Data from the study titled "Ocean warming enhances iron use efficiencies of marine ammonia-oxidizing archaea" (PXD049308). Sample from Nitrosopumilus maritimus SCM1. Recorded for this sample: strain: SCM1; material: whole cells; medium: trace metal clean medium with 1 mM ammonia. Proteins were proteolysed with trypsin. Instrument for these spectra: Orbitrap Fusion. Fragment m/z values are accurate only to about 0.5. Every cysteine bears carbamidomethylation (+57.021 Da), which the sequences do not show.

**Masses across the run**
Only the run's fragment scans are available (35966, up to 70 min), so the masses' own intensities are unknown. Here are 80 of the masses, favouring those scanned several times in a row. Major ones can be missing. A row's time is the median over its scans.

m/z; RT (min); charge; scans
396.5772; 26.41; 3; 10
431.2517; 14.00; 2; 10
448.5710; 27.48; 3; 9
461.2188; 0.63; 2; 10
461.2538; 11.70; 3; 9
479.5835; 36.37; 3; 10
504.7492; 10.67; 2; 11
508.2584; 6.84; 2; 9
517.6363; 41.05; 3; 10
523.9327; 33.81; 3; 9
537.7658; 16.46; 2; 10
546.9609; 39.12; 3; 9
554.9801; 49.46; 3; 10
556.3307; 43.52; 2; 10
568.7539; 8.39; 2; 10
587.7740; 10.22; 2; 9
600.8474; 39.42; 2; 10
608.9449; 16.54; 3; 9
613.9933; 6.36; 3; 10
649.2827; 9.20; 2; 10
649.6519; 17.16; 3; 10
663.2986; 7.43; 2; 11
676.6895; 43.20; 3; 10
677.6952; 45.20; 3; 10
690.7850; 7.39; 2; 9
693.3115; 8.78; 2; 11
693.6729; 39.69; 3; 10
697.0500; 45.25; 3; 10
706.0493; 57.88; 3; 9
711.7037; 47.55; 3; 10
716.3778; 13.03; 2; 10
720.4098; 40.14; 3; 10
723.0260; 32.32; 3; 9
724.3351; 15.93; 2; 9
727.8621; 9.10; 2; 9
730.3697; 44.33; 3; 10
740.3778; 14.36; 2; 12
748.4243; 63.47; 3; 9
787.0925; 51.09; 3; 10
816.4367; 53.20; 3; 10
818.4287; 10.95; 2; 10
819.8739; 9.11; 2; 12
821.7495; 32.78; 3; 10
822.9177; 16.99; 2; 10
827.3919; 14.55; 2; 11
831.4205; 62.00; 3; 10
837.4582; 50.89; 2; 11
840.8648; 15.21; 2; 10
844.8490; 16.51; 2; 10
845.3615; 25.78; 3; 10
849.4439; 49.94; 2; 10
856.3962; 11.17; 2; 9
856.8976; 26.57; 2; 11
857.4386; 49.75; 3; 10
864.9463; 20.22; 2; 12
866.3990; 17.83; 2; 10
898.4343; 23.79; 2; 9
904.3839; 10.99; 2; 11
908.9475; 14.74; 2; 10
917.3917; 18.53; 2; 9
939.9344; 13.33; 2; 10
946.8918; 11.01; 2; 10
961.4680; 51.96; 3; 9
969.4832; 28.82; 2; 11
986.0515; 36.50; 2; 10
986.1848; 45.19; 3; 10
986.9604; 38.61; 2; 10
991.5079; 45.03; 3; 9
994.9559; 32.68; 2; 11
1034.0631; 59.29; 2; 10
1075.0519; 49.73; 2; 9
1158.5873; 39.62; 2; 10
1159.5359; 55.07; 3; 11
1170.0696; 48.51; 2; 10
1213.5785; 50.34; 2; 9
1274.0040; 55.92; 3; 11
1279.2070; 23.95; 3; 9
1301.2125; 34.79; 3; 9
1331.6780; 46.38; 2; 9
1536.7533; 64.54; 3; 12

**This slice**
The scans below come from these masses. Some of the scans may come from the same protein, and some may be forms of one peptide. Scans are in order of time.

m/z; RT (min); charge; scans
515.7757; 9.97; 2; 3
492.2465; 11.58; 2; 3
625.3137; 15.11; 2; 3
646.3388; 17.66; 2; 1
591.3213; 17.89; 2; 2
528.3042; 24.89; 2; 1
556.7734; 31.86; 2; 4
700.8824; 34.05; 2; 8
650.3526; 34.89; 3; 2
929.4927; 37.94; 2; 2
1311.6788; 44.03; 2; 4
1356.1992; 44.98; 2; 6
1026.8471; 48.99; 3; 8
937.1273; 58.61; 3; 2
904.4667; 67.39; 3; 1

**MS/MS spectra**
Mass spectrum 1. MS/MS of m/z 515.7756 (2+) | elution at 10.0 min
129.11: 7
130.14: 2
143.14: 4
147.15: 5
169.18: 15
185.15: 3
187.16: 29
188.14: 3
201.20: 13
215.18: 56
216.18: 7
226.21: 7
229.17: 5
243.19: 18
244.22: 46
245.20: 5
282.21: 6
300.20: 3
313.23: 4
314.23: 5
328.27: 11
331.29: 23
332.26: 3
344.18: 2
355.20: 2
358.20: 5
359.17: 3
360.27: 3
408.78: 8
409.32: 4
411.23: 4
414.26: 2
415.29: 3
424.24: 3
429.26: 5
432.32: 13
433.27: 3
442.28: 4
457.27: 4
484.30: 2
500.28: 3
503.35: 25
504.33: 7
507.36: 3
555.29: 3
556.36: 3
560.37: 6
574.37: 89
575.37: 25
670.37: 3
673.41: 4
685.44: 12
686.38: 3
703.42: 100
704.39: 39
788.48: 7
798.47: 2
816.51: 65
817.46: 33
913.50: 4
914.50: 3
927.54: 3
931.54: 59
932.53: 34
Candidate sequences:
  VDIEAATSPK (prob. 99%)
Peaks accounted for: 147.15 (y1+); 187.16 (a2+); 215.18 (b2+); 226.21 (y2-H2O+); 243.19 (y5-H2O++); 244.22 (y2+); 300.20 (a3+); 313.23 (y3-H2O+); 314.23 (y3-NH3+); 328.27 (b3+); 331.29 (y3+); 408.78 (y8++); 414.26 (y4-H2O+); 415.29 (y4-NH3+); 429.26 (a4+); 432.32 (y4+); 433.27 (y4+ 13C); 457.27 (b4+); 503.35 (y5+); 504.33 (y5+ 13C); 556.36 (y6-H2O+); 574.37 (y6+); 575.37 (y6+ 13C); 685.44 (y7-H2O+); 703.42 (y7+); 704.39 (y7+ 13C); 798.47 (y8-H2O+); 816.51 (y8+); 817.46 (y8+ 13C); 913.50 (y9-H2O+); 931.54 (y9+); 932.53 (y9+ 13C)

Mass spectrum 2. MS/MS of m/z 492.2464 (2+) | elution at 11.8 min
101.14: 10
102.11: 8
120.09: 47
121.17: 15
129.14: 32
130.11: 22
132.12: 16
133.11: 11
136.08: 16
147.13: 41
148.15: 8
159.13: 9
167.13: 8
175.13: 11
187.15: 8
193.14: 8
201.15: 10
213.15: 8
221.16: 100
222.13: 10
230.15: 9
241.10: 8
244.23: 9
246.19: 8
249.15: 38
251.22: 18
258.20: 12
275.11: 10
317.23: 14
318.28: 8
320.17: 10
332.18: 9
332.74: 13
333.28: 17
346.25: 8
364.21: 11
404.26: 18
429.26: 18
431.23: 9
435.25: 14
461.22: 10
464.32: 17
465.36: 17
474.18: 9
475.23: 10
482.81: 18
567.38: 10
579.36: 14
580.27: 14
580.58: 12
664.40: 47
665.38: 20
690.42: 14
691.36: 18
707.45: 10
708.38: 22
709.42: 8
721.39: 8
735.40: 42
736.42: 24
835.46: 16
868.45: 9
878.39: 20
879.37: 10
Candidate sequences:
  TFAPYAEGK (prob. 98%)
Peaks accounted for: 120.09 (imm F); 129.14 (y1-H2O+); 136.08 (imm Y); 147.13 (y1+); 187.15 (y2-NH3+); 221.16 (a2+); 249.15 (b2+); 320.17 (b3+); 332.74 (y6++); 333.28 (y3+); 404.26 (y4+); 567.38 (y5+); 664.40 (y6+); 665.38 (y6+ 13C); 735.40 (y7+); 736.42 (y7+ 13C)

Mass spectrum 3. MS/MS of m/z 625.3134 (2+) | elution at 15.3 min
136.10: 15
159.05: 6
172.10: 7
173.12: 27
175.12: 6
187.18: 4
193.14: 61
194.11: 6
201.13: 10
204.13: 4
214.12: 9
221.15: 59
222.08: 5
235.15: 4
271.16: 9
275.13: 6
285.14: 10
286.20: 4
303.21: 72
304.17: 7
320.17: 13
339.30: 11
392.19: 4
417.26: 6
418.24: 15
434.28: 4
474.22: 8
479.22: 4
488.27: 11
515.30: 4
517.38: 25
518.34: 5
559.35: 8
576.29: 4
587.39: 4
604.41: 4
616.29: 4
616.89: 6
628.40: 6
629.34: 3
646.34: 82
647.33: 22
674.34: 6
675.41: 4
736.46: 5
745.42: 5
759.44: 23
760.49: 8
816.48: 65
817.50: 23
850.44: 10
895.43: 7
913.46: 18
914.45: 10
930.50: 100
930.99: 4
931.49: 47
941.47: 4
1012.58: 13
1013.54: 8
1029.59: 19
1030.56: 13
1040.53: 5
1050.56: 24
Candidate sequences:
  GYVNGIEVDQR (prob. 99%)
Peaks accounted for: 136.10 (imm Y); 175.12 (y1+); 193.14 (a2+); 204.13 (b2-NH3+); 221.15 (b2+); 285.14 (y2-H2O+); 303.21 (y2+); 320.17 (b3+); 417.26 (b4-NH3+); 418.24 (y3+); 434.28 (b4+); 474.22 (b5-NH3+); 515.30 (y9++); 517.38 (y4+); 518.34 (y4+ 13C); 587.39 (b6-NH3+); 604.41 (b6+); 616.29 (p-H2O++); 628.40 (y5-H2O+); 646.34 (y5+); 647.33 (y5+ 13C); 759.44 (y6+); 760.49 (y6+ 13C); 816.48 (y7+); 817.50 (y7+ 13C); 913.46 (y8-NH3+); 914.45 (y8-NH3+ 13C); 930.50 (y8+); 1012.58 (y9-NH3+); 1013.54 (y9-NH3+ 13C); 1029.59 (y9+); 1030.56 (y9+ 13C)

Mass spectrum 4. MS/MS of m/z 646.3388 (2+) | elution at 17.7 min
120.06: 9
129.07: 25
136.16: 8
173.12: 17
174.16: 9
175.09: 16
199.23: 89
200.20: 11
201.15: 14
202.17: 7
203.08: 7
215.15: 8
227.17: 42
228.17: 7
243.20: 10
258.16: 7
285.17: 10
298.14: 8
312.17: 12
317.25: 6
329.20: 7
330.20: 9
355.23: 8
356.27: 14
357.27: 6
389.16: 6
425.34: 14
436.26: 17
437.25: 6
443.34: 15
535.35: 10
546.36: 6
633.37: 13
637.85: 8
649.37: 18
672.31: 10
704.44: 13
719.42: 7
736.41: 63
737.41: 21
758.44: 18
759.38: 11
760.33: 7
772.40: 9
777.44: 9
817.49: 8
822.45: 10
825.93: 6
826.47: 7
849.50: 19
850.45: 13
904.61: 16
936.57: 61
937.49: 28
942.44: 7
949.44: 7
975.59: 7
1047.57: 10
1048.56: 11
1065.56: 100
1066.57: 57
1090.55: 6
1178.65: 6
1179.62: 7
Candidate sequences:
  IIESLSNVCTR (prob. 99%)
Peaks accounted for: 175.09 (y1+); 199.23 (a2+); 227.17 (b2+); 258.16 (y2-H2O+); 356.27 (b3+); 425.34 (b4-H2O+); 436.26 (y3+); 437.25 (y3+ 13C); 443.34 (b4+); 535.35 (y4+); 649.37 (y5+); 719.42 (y6-NH3+); 736.41 (y6+); 737.41 (y6+ 13C); 849.50 (y7+); 850.45 (y7+ 13C); 936.57 (y8+); 937.49 (y8+ 13C); 1047.57 (y9-H2O+); 1048.56 (y9-NH3+); 1065.56 (y9+); 1066.57 (y9+ 13C); 1178.65 (y10+)

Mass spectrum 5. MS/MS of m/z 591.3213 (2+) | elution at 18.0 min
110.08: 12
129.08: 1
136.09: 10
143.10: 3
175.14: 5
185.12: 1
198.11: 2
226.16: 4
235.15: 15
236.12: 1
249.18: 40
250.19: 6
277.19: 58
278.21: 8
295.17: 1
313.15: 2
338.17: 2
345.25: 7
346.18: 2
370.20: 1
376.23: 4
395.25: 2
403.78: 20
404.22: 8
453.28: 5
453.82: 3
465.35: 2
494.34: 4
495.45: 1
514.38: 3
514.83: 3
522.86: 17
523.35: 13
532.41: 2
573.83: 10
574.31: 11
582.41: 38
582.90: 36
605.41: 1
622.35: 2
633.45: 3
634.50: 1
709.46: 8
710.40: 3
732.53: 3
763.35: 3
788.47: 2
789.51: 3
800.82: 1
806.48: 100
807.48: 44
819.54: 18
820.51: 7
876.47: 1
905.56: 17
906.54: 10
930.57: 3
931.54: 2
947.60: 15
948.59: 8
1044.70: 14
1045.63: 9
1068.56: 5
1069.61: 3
Candidate sequences:
  IYVPSQGVYR (prob. 99%)
Peaks accounted for: 136.09 (imm Y); 175.14 (y1+); 249.18 (a2+); 277.19 (b2+); 376.23 (b3+); 403.78 (y7++); 453.28 (y8++); 494.34 (y4+); 495.45 (y4+ 13C); 582.41 (p-H2O++); 622.35 (y5+); 709.46 (y6+); 710.40 (y6+ 13C); 788.47 (y7-H2O+); 789.51 (y7-NH3+); 806.48 (y7+); 807.48 (y7+ 13C); 905.56 (y8+); 906.54 (y8+ 13C); 1068.56 (y9+); 1069.61 (y9+ 13C)

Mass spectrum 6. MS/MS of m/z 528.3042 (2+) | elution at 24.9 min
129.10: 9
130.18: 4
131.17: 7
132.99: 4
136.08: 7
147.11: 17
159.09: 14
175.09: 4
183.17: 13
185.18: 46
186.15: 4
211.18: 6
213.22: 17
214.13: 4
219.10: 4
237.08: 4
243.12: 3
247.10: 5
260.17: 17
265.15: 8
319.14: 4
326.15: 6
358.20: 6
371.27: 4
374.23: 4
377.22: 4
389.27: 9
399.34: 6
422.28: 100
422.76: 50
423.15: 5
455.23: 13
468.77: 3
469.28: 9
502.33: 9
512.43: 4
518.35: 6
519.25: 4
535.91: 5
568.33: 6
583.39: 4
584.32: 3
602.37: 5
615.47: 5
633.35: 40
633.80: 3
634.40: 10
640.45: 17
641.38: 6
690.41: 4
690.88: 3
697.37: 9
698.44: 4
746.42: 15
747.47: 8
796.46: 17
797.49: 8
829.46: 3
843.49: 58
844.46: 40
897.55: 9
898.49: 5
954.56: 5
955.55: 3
Candidate sequences:
  LVPLDEIEK (prob. 95%)
Peaks accounted for: 129.10 (y1-H2O+); 147.11 (y1+); 185.18 (a2+); 213.22 (b2+); 371.27 (y3-H2O+); 389.27 (y3+); 422.28 (y7++); 518.35 (y4+); 633.35 (y5+); 746.42 (y6+); 747.47 (y6+ 13C); 843.49 (y7+); 844.46 (y7+ 13C)

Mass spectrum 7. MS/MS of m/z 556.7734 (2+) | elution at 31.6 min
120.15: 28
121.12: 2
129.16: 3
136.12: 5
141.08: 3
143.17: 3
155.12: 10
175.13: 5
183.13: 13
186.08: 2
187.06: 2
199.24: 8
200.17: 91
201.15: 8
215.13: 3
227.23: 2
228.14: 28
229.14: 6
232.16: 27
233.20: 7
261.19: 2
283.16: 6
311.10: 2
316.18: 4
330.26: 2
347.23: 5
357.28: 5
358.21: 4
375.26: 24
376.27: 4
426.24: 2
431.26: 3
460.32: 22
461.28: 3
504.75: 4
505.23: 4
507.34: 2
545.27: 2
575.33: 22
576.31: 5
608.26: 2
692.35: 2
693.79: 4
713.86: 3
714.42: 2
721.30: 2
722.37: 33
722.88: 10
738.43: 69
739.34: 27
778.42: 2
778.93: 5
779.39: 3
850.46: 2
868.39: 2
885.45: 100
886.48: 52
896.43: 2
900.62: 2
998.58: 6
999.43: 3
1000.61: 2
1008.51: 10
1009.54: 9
Candidate sequences:
  NLFYDLDGR (prob. 99%)
Peaks accounted for: 120.15 (imm F); 136.12 (imm Y); 175.13 (y1+); 200.17 (a2+); 215.13 (y2-NH3+); 228.14 (b2+); 232.16 (y2+); 330.26 (y3-NH3+); 357.28 (b3-H2O+); 375.26 (b3+); 376.27 (b3+ 13C); 460.32 (y4+); 461.28 (y4+ 13C); 575.33 (y5+); 576.31 (y5+ 13C); 738.43 (y6+); 739.34 (y6+ 13C); 868.39 (y7-NH3+); 885.45 (y7+); 886.48 (y7+ 13C); 998.58 (y8+); 999.43 (y8+ 13C)

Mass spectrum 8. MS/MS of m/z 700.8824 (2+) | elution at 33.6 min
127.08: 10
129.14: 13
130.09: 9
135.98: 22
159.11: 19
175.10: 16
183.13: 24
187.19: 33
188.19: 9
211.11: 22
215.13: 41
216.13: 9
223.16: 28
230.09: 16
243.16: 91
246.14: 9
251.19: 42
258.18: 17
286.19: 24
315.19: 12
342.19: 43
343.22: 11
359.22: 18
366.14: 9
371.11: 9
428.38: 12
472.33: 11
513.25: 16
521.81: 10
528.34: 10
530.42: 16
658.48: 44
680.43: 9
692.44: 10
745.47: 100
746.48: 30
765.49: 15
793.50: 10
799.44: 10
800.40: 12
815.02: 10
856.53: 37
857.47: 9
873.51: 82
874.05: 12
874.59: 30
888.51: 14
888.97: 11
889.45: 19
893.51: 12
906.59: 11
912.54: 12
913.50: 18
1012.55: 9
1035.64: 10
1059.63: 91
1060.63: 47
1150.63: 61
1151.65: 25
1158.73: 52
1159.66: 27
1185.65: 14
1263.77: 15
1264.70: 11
Candidate sequences:
  IEVWQSGELLAR (prob. 99%)
Peaks accounted for: 159.11 (imm W); 175.10 (y1+); 215.13 (a2+); 243.16 (b2+); 246.14 (y2+); 342.19 (b3+); 359.22 (y3+); 472.33 (y4+); 528.34 (b4+); 530.42 (y9++); 658.48 (y6+); 745.47 (y7+); 746.48 (y7+ 13C); 800.40 (b7+); 856.53 (y8-NH3+); 857.47 (y8-NH3+ 13C); 873.51 (y8+); 912.54 (b8-NH3+); 1059.63 (y9+); 1060.63 (y9+ 13C); 1158.73 (y10+); 1159.66 (y10+ 13C)

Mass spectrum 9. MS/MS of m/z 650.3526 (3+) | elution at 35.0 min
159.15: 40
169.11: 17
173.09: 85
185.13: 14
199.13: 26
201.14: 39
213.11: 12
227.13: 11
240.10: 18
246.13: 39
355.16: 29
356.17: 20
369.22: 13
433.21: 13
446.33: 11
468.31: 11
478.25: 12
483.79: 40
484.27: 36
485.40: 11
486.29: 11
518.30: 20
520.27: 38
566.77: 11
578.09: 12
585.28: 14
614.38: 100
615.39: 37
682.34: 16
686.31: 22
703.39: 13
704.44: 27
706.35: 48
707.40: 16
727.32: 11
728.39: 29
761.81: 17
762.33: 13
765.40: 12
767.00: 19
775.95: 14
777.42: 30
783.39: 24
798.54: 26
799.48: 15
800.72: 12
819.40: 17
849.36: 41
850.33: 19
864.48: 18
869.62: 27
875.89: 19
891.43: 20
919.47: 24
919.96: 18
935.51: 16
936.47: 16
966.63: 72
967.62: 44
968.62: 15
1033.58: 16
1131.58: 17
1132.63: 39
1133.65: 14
Candidate sequences:
  TVPTPEEQTPAAIPAWIK (prob. 90%)
Peaks accounted for: 159.15 (imm W); 173.09 (a2+); 201.14 (b2+); 446.33 (y3+); 468.31 (a5+); 483.79 (y9++); 614.38 (y5+); 615.39 (y5+ 13C); 727.32 (y13++ or y6+); 775.95 (y14++); 798.54 (y7+); 799.48 (y7+ 13C); 864.48 (b8-H2O+); 869.62 (y8+); 966.63 (y9+); 967.62 (y9+ 13C)

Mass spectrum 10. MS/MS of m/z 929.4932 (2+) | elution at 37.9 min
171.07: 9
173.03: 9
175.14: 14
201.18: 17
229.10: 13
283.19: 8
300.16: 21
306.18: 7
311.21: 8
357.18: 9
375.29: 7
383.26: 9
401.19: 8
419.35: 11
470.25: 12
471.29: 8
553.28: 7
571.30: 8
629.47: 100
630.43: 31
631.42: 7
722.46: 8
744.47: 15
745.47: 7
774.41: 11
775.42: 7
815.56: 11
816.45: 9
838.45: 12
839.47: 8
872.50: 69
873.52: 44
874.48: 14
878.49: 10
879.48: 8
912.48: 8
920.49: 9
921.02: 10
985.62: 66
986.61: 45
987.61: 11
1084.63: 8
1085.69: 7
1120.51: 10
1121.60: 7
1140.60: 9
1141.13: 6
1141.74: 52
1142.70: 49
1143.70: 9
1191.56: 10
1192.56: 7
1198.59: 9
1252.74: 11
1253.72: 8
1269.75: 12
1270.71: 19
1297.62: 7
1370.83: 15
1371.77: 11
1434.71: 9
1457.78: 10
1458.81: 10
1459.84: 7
Candidate sequences:
  DIATSTQGVIGADPILMR (prob. 99%)
Peaks accounted for: 175.14 (y1+); 201.18 (a2+); 229.10 (b2+); 283.19 (b3-NH3+); 300.16 (b3+); 306.18 (y2+); 383.26 (b4-H2O+); 401.19 (b4+); 419.35 (y3+); 470.25 (b5-H2O+); 571.30 (b6-H2O+); 629.47 (y5+); 630.43 (y5+ 13C); 744.47 (y6+); 745.47 (y6+ 13C); 774.41 (b8+); 775.42 (b8+ 13C); 815.56 (y7+); 872.50 (y8+); 920.49 (p-H2O++); 985.62 (y9+); 1084.63 (y10+); 1141.74 (y11+); 1252.74 (y12-NH3+); 1253.72 (y12-NH3+ 13C); 1269.75 (y12+); 1370.83 (y13+); 1371.77 (y13+ 13C); 1457.78 (y14+); 1458.81 (y14+ 13C)

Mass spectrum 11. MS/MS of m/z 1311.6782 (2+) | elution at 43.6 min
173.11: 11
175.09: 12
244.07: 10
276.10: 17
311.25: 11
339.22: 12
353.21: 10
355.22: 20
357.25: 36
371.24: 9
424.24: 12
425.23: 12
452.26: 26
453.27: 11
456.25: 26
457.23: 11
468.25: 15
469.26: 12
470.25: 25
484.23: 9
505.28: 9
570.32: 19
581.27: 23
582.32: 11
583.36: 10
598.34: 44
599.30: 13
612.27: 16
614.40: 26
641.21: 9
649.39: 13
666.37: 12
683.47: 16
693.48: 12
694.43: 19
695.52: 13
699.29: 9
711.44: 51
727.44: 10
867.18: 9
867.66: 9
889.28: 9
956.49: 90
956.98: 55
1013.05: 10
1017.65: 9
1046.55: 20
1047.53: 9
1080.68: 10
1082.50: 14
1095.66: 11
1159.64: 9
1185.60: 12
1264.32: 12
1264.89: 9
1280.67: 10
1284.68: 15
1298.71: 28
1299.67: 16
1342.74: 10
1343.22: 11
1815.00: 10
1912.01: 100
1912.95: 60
Candidate sequences:
  ENILQIPPTSAGEGTGSNEIPAWIK (prob. 90%)
Peaks accounted for: 244.07 (b2+); 339.22 (b3-H2O+); 357.25 (b3+); 452.26 (b4-H2O+); 470.25 (b4+); 570.32 (a5+); 581.27 (b5-NH3+); 582.32 (b5-NH3+ 13C); 598.34 (b5+); 599.30 (b5+ 13C); 614.40 (y5+); 683.47 (a6+); 693.48 (b6-H2O+); 694.43 (b6-NH3+); 711.44 (b6+); 727.44 (y6+); 956.49 (y19++); 1013.05 (y20++); 1815.00 (y18+); 1912.01 (y19+); 1912.95 (y19+ 13C)

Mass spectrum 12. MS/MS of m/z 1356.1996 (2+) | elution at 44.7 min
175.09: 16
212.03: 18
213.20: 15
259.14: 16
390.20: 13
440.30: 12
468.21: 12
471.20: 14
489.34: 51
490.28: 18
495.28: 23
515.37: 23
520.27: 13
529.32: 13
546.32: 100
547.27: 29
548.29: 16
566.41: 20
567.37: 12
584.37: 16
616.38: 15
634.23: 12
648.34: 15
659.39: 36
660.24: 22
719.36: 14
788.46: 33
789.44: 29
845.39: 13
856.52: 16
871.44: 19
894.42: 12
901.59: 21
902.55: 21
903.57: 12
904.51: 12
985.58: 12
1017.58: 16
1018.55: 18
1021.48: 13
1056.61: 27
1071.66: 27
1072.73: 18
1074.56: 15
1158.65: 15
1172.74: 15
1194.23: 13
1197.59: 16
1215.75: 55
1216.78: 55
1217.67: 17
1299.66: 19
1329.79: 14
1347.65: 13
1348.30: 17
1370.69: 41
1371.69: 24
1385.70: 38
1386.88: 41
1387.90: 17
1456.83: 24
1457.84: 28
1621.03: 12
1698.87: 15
Candidate sequences:
  ALGTGLAYDETYAGIGSGIIELGPSTGK (prob. 90%)
Peaks accounted for: 471.20 (y5-H2O+); 489.34 (y5+); 490.28 (y5+ 13C); 495.28 (b6-H2O+); 529.32 (y6-NH3+); 546.32 (y6+); 547.27 (y6+ 13C); 566.41 (b7-H2O+); 584.37 (b7+); 659.39 (y7+); 719.36 (a8+); 788.46 (y8+); 901.59 (y9+); 1071.66 (y11+); 1072.73 (y11+ 13C); 1074.56 (b11-H2O+); 1158.65 (y12+); 1197.59 (y13-H2O+); 1215.75 (y13+); 1385.70 (y15+); 1386.88 (y15+ 13C); 1456.83 (y16+)

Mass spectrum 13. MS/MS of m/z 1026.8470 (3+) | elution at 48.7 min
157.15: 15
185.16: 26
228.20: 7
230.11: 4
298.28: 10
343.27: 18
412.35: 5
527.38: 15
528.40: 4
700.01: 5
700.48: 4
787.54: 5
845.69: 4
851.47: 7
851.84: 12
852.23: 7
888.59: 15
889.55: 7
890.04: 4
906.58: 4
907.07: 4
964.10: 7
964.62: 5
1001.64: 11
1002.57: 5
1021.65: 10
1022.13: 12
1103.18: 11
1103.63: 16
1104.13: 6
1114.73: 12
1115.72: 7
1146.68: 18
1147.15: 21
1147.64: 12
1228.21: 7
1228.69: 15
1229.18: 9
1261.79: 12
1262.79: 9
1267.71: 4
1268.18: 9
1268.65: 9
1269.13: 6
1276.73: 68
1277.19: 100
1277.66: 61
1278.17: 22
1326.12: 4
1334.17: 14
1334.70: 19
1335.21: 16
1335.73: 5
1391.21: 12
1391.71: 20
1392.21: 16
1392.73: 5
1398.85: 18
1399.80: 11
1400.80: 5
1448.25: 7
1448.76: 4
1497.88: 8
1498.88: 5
Candidate sequences:
  ALLNDPYSYDDTNVVHFLITNQELQR (prob. 99%)
Peaks accounted for: 157.15 (y1-H2O+ or a2+); 185.16 (b2+); 298.28 (b3+); 412.35 (b4+); 527.38 (b5+); 700.01 (y11++); 851.84 (y21+++); 888.59 (y7+); 889.55 (y7+ 13C); 890.04 (y22+++); 906.58 (y15++); 964.10 (y16++); 1001.64 (y8+); 1002.57 (y8+ 13C); 1021.65 (y17++); 1103.18 (y18++); 1114.73 (y9+); 1115.72 (y9+ 13C); 1146.68 (y19++ or b20++); 1228.21 (y20++); 1261.79 (y10+); 1262.79 (y10+ 13C); 1276.73 (y21++); 1334.17 (y22++); 1391.21 (y23++); 1398.85 (y11+); 1399.80 (y11+ 13C); 1497.88 (y12+); 1498.88 (y12+ 13C)

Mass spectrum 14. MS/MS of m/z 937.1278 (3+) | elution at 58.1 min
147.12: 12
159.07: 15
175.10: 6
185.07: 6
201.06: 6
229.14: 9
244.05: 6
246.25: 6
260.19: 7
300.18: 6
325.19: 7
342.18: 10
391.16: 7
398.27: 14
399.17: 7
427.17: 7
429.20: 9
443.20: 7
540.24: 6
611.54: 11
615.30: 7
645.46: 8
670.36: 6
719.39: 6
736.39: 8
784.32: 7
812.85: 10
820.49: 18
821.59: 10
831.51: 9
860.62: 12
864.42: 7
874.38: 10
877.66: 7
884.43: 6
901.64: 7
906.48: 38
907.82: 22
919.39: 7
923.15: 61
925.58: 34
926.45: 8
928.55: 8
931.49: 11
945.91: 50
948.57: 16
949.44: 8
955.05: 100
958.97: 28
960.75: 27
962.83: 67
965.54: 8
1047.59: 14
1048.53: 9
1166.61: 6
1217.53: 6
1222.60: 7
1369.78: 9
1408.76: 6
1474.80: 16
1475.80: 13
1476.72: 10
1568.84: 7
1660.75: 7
Candidate sequences:
  NNAEWWAAGQIDDGSFVQGIQYLVK (prob. 90%)
Peaks accounted for: 147.12 (y1+); 159.07 (imm W); 201.06 (a2+); 229.14 (b2+); 246.25 (y2+); 300.18 (b3+); 342.18 (y3-NH3+); 429.20 (b4+); 615.30 (b5+); 736.39 (b13++); 784.32 (b6-NH3+); 820.49 (y7+); 821.59 (y7+ 13C); 948.57 (y8+); 949.44 (y8+ 13C); 960.75 (y18-H2O++); 1047.59 (y9+); 1048.53 (y9+ 13C); 1568.84 (y14+)

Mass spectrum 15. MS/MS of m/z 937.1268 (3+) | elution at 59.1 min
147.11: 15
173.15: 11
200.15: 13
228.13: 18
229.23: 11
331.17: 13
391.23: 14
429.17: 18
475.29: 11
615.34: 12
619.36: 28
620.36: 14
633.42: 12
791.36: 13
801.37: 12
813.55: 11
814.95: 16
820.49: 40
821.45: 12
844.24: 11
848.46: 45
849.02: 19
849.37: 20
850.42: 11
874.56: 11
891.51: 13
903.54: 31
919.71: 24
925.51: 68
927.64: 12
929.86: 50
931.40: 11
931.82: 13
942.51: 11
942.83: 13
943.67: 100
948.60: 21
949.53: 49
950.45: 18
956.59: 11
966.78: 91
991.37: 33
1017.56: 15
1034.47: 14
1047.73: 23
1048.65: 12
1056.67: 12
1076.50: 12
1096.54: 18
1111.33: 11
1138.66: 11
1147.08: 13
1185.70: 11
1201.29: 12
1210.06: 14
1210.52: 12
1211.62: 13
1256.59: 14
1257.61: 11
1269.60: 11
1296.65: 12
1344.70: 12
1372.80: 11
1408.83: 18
The same precursor as scan 14. Shared peaks include that scan's b4+, b5+, y1+, y7+, y8+ and y9+.
Candidate sequences:
  NNAEWWAAGQIDDGSFVQGIQYLVK (prob. 90%)
Peaks accounted for: 147.11 (y1+); 429.17 (b4+); 615.34 (b5+); 633.42 (y5-NH3+); 801.37 (b6+); 820.49 (y7+); 821.45 (y7+ 13C); 948.60 (y8+); 1047.73 (y9+); 1048.65 (y9+ 13C)

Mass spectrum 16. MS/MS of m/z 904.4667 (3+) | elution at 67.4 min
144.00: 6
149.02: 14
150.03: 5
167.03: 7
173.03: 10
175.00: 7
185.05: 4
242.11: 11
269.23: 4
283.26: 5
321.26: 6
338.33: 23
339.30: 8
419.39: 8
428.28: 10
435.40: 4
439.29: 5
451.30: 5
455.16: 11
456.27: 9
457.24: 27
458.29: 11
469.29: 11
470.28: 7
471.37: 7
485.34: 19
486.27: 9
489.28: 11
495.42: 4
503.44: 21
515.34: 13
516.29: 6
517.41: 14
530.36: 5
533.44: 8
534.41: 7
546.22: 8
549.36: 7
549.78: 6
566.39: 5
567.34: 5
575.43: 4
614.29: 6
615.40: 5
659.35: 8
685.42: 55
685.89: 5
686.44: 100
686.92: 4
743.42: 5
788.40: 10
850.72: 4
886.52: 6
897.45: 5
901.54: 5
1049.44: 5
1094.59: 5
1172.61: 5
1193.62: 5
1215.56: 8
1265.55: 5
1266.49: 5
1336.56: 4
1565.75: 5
Same neutral mass as scan 12, in a different charge state, but 23 min later. Shared peaks include that scan's y5+, y6+, y7+, y8+, y9+ and y13+.
Candidate sequences:
  ALGTGLAYDETYAGIGSGIIELGPSTGK (prob. 90%)
Peaks accounted for: 167.03 (b2-H2O+); 185.05 (b2+); 242.11 (b3+); 451.30 (y9++); 485.34 (a6+); 489.28 (y5+); 546.22 (y6+); 566.39 (b7-H2O+); 659.35 (y7+); 788.40 (y8+); 901.54 (y9+); 1215.56 (y13+)

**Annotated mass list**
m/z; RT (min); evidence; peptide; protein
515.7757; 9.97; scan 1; VDIEAATSPK; Peptidase (A9A1M9)
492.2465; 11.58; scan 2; TFAPYAEGK; Peptidase (A9A1M9)
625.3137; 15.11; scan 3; GYVNGIEVDQR; Peptidase (A9A1M9)
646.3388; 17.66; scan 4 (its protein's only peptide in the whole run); IIESLSNVCTR; Transcription regulator TrmB N-terminal domain-containing protein (A9A1D7) (rests on one peptide)
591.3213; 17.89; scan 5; IYVPSQGVYR; Peptidase (A9A1M9)
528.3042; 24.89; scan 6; LVPLDEIEK; Peptidase (A9A1M9)
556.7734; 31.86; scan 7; NLFYDLDGR; Peptidase (A9A1M9)
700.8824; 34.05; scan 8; IEVWQSGELLAR; Peptidase (A9A1M9)
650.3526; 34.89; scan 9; TVPTPEEQTPAAIPAWIK; Peptidase (A9A1M9)
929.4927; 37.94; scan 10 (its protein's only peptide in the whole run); DIATSTQGVIGADPILMR; Cation diffusion facilitator family transporter (A9A444) (rests on one peptide)
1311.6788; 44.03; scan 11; ENILQIPPTSAGEGTGSNEIPAWIK; Peptidase (A9A1M9)
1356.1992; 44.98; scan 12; ALGTGLAYDETYAGIGSGIIELGPSTGK; Peptidase (A9A1M9)
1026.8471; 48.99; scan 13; ALLNDPYSYDDTNVVHFLITNQELQR; Peptidase (A9A1M9)
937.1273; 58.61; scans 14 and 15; NNAEWWAAGQIDDGSFVQGIQYLVK; Peptidase (A9A1M9)
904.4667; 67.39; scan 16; ALGTGLAYDETYAGIGSGIIELGPSTGK; Peptidase (A9A1M9)

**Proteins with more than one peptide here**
- Scans 1, 2, 3, 5, 6, 7, 8, 9, 11, 12, 13, 14, 15 and 16: 12 peptides of Peptidase (Nmar_1648, A9A1M9). These scans cover residues 87-107, 176-185, 266-274, 278-314, 333-341, 430-439 and 444-539 of its 572 residues.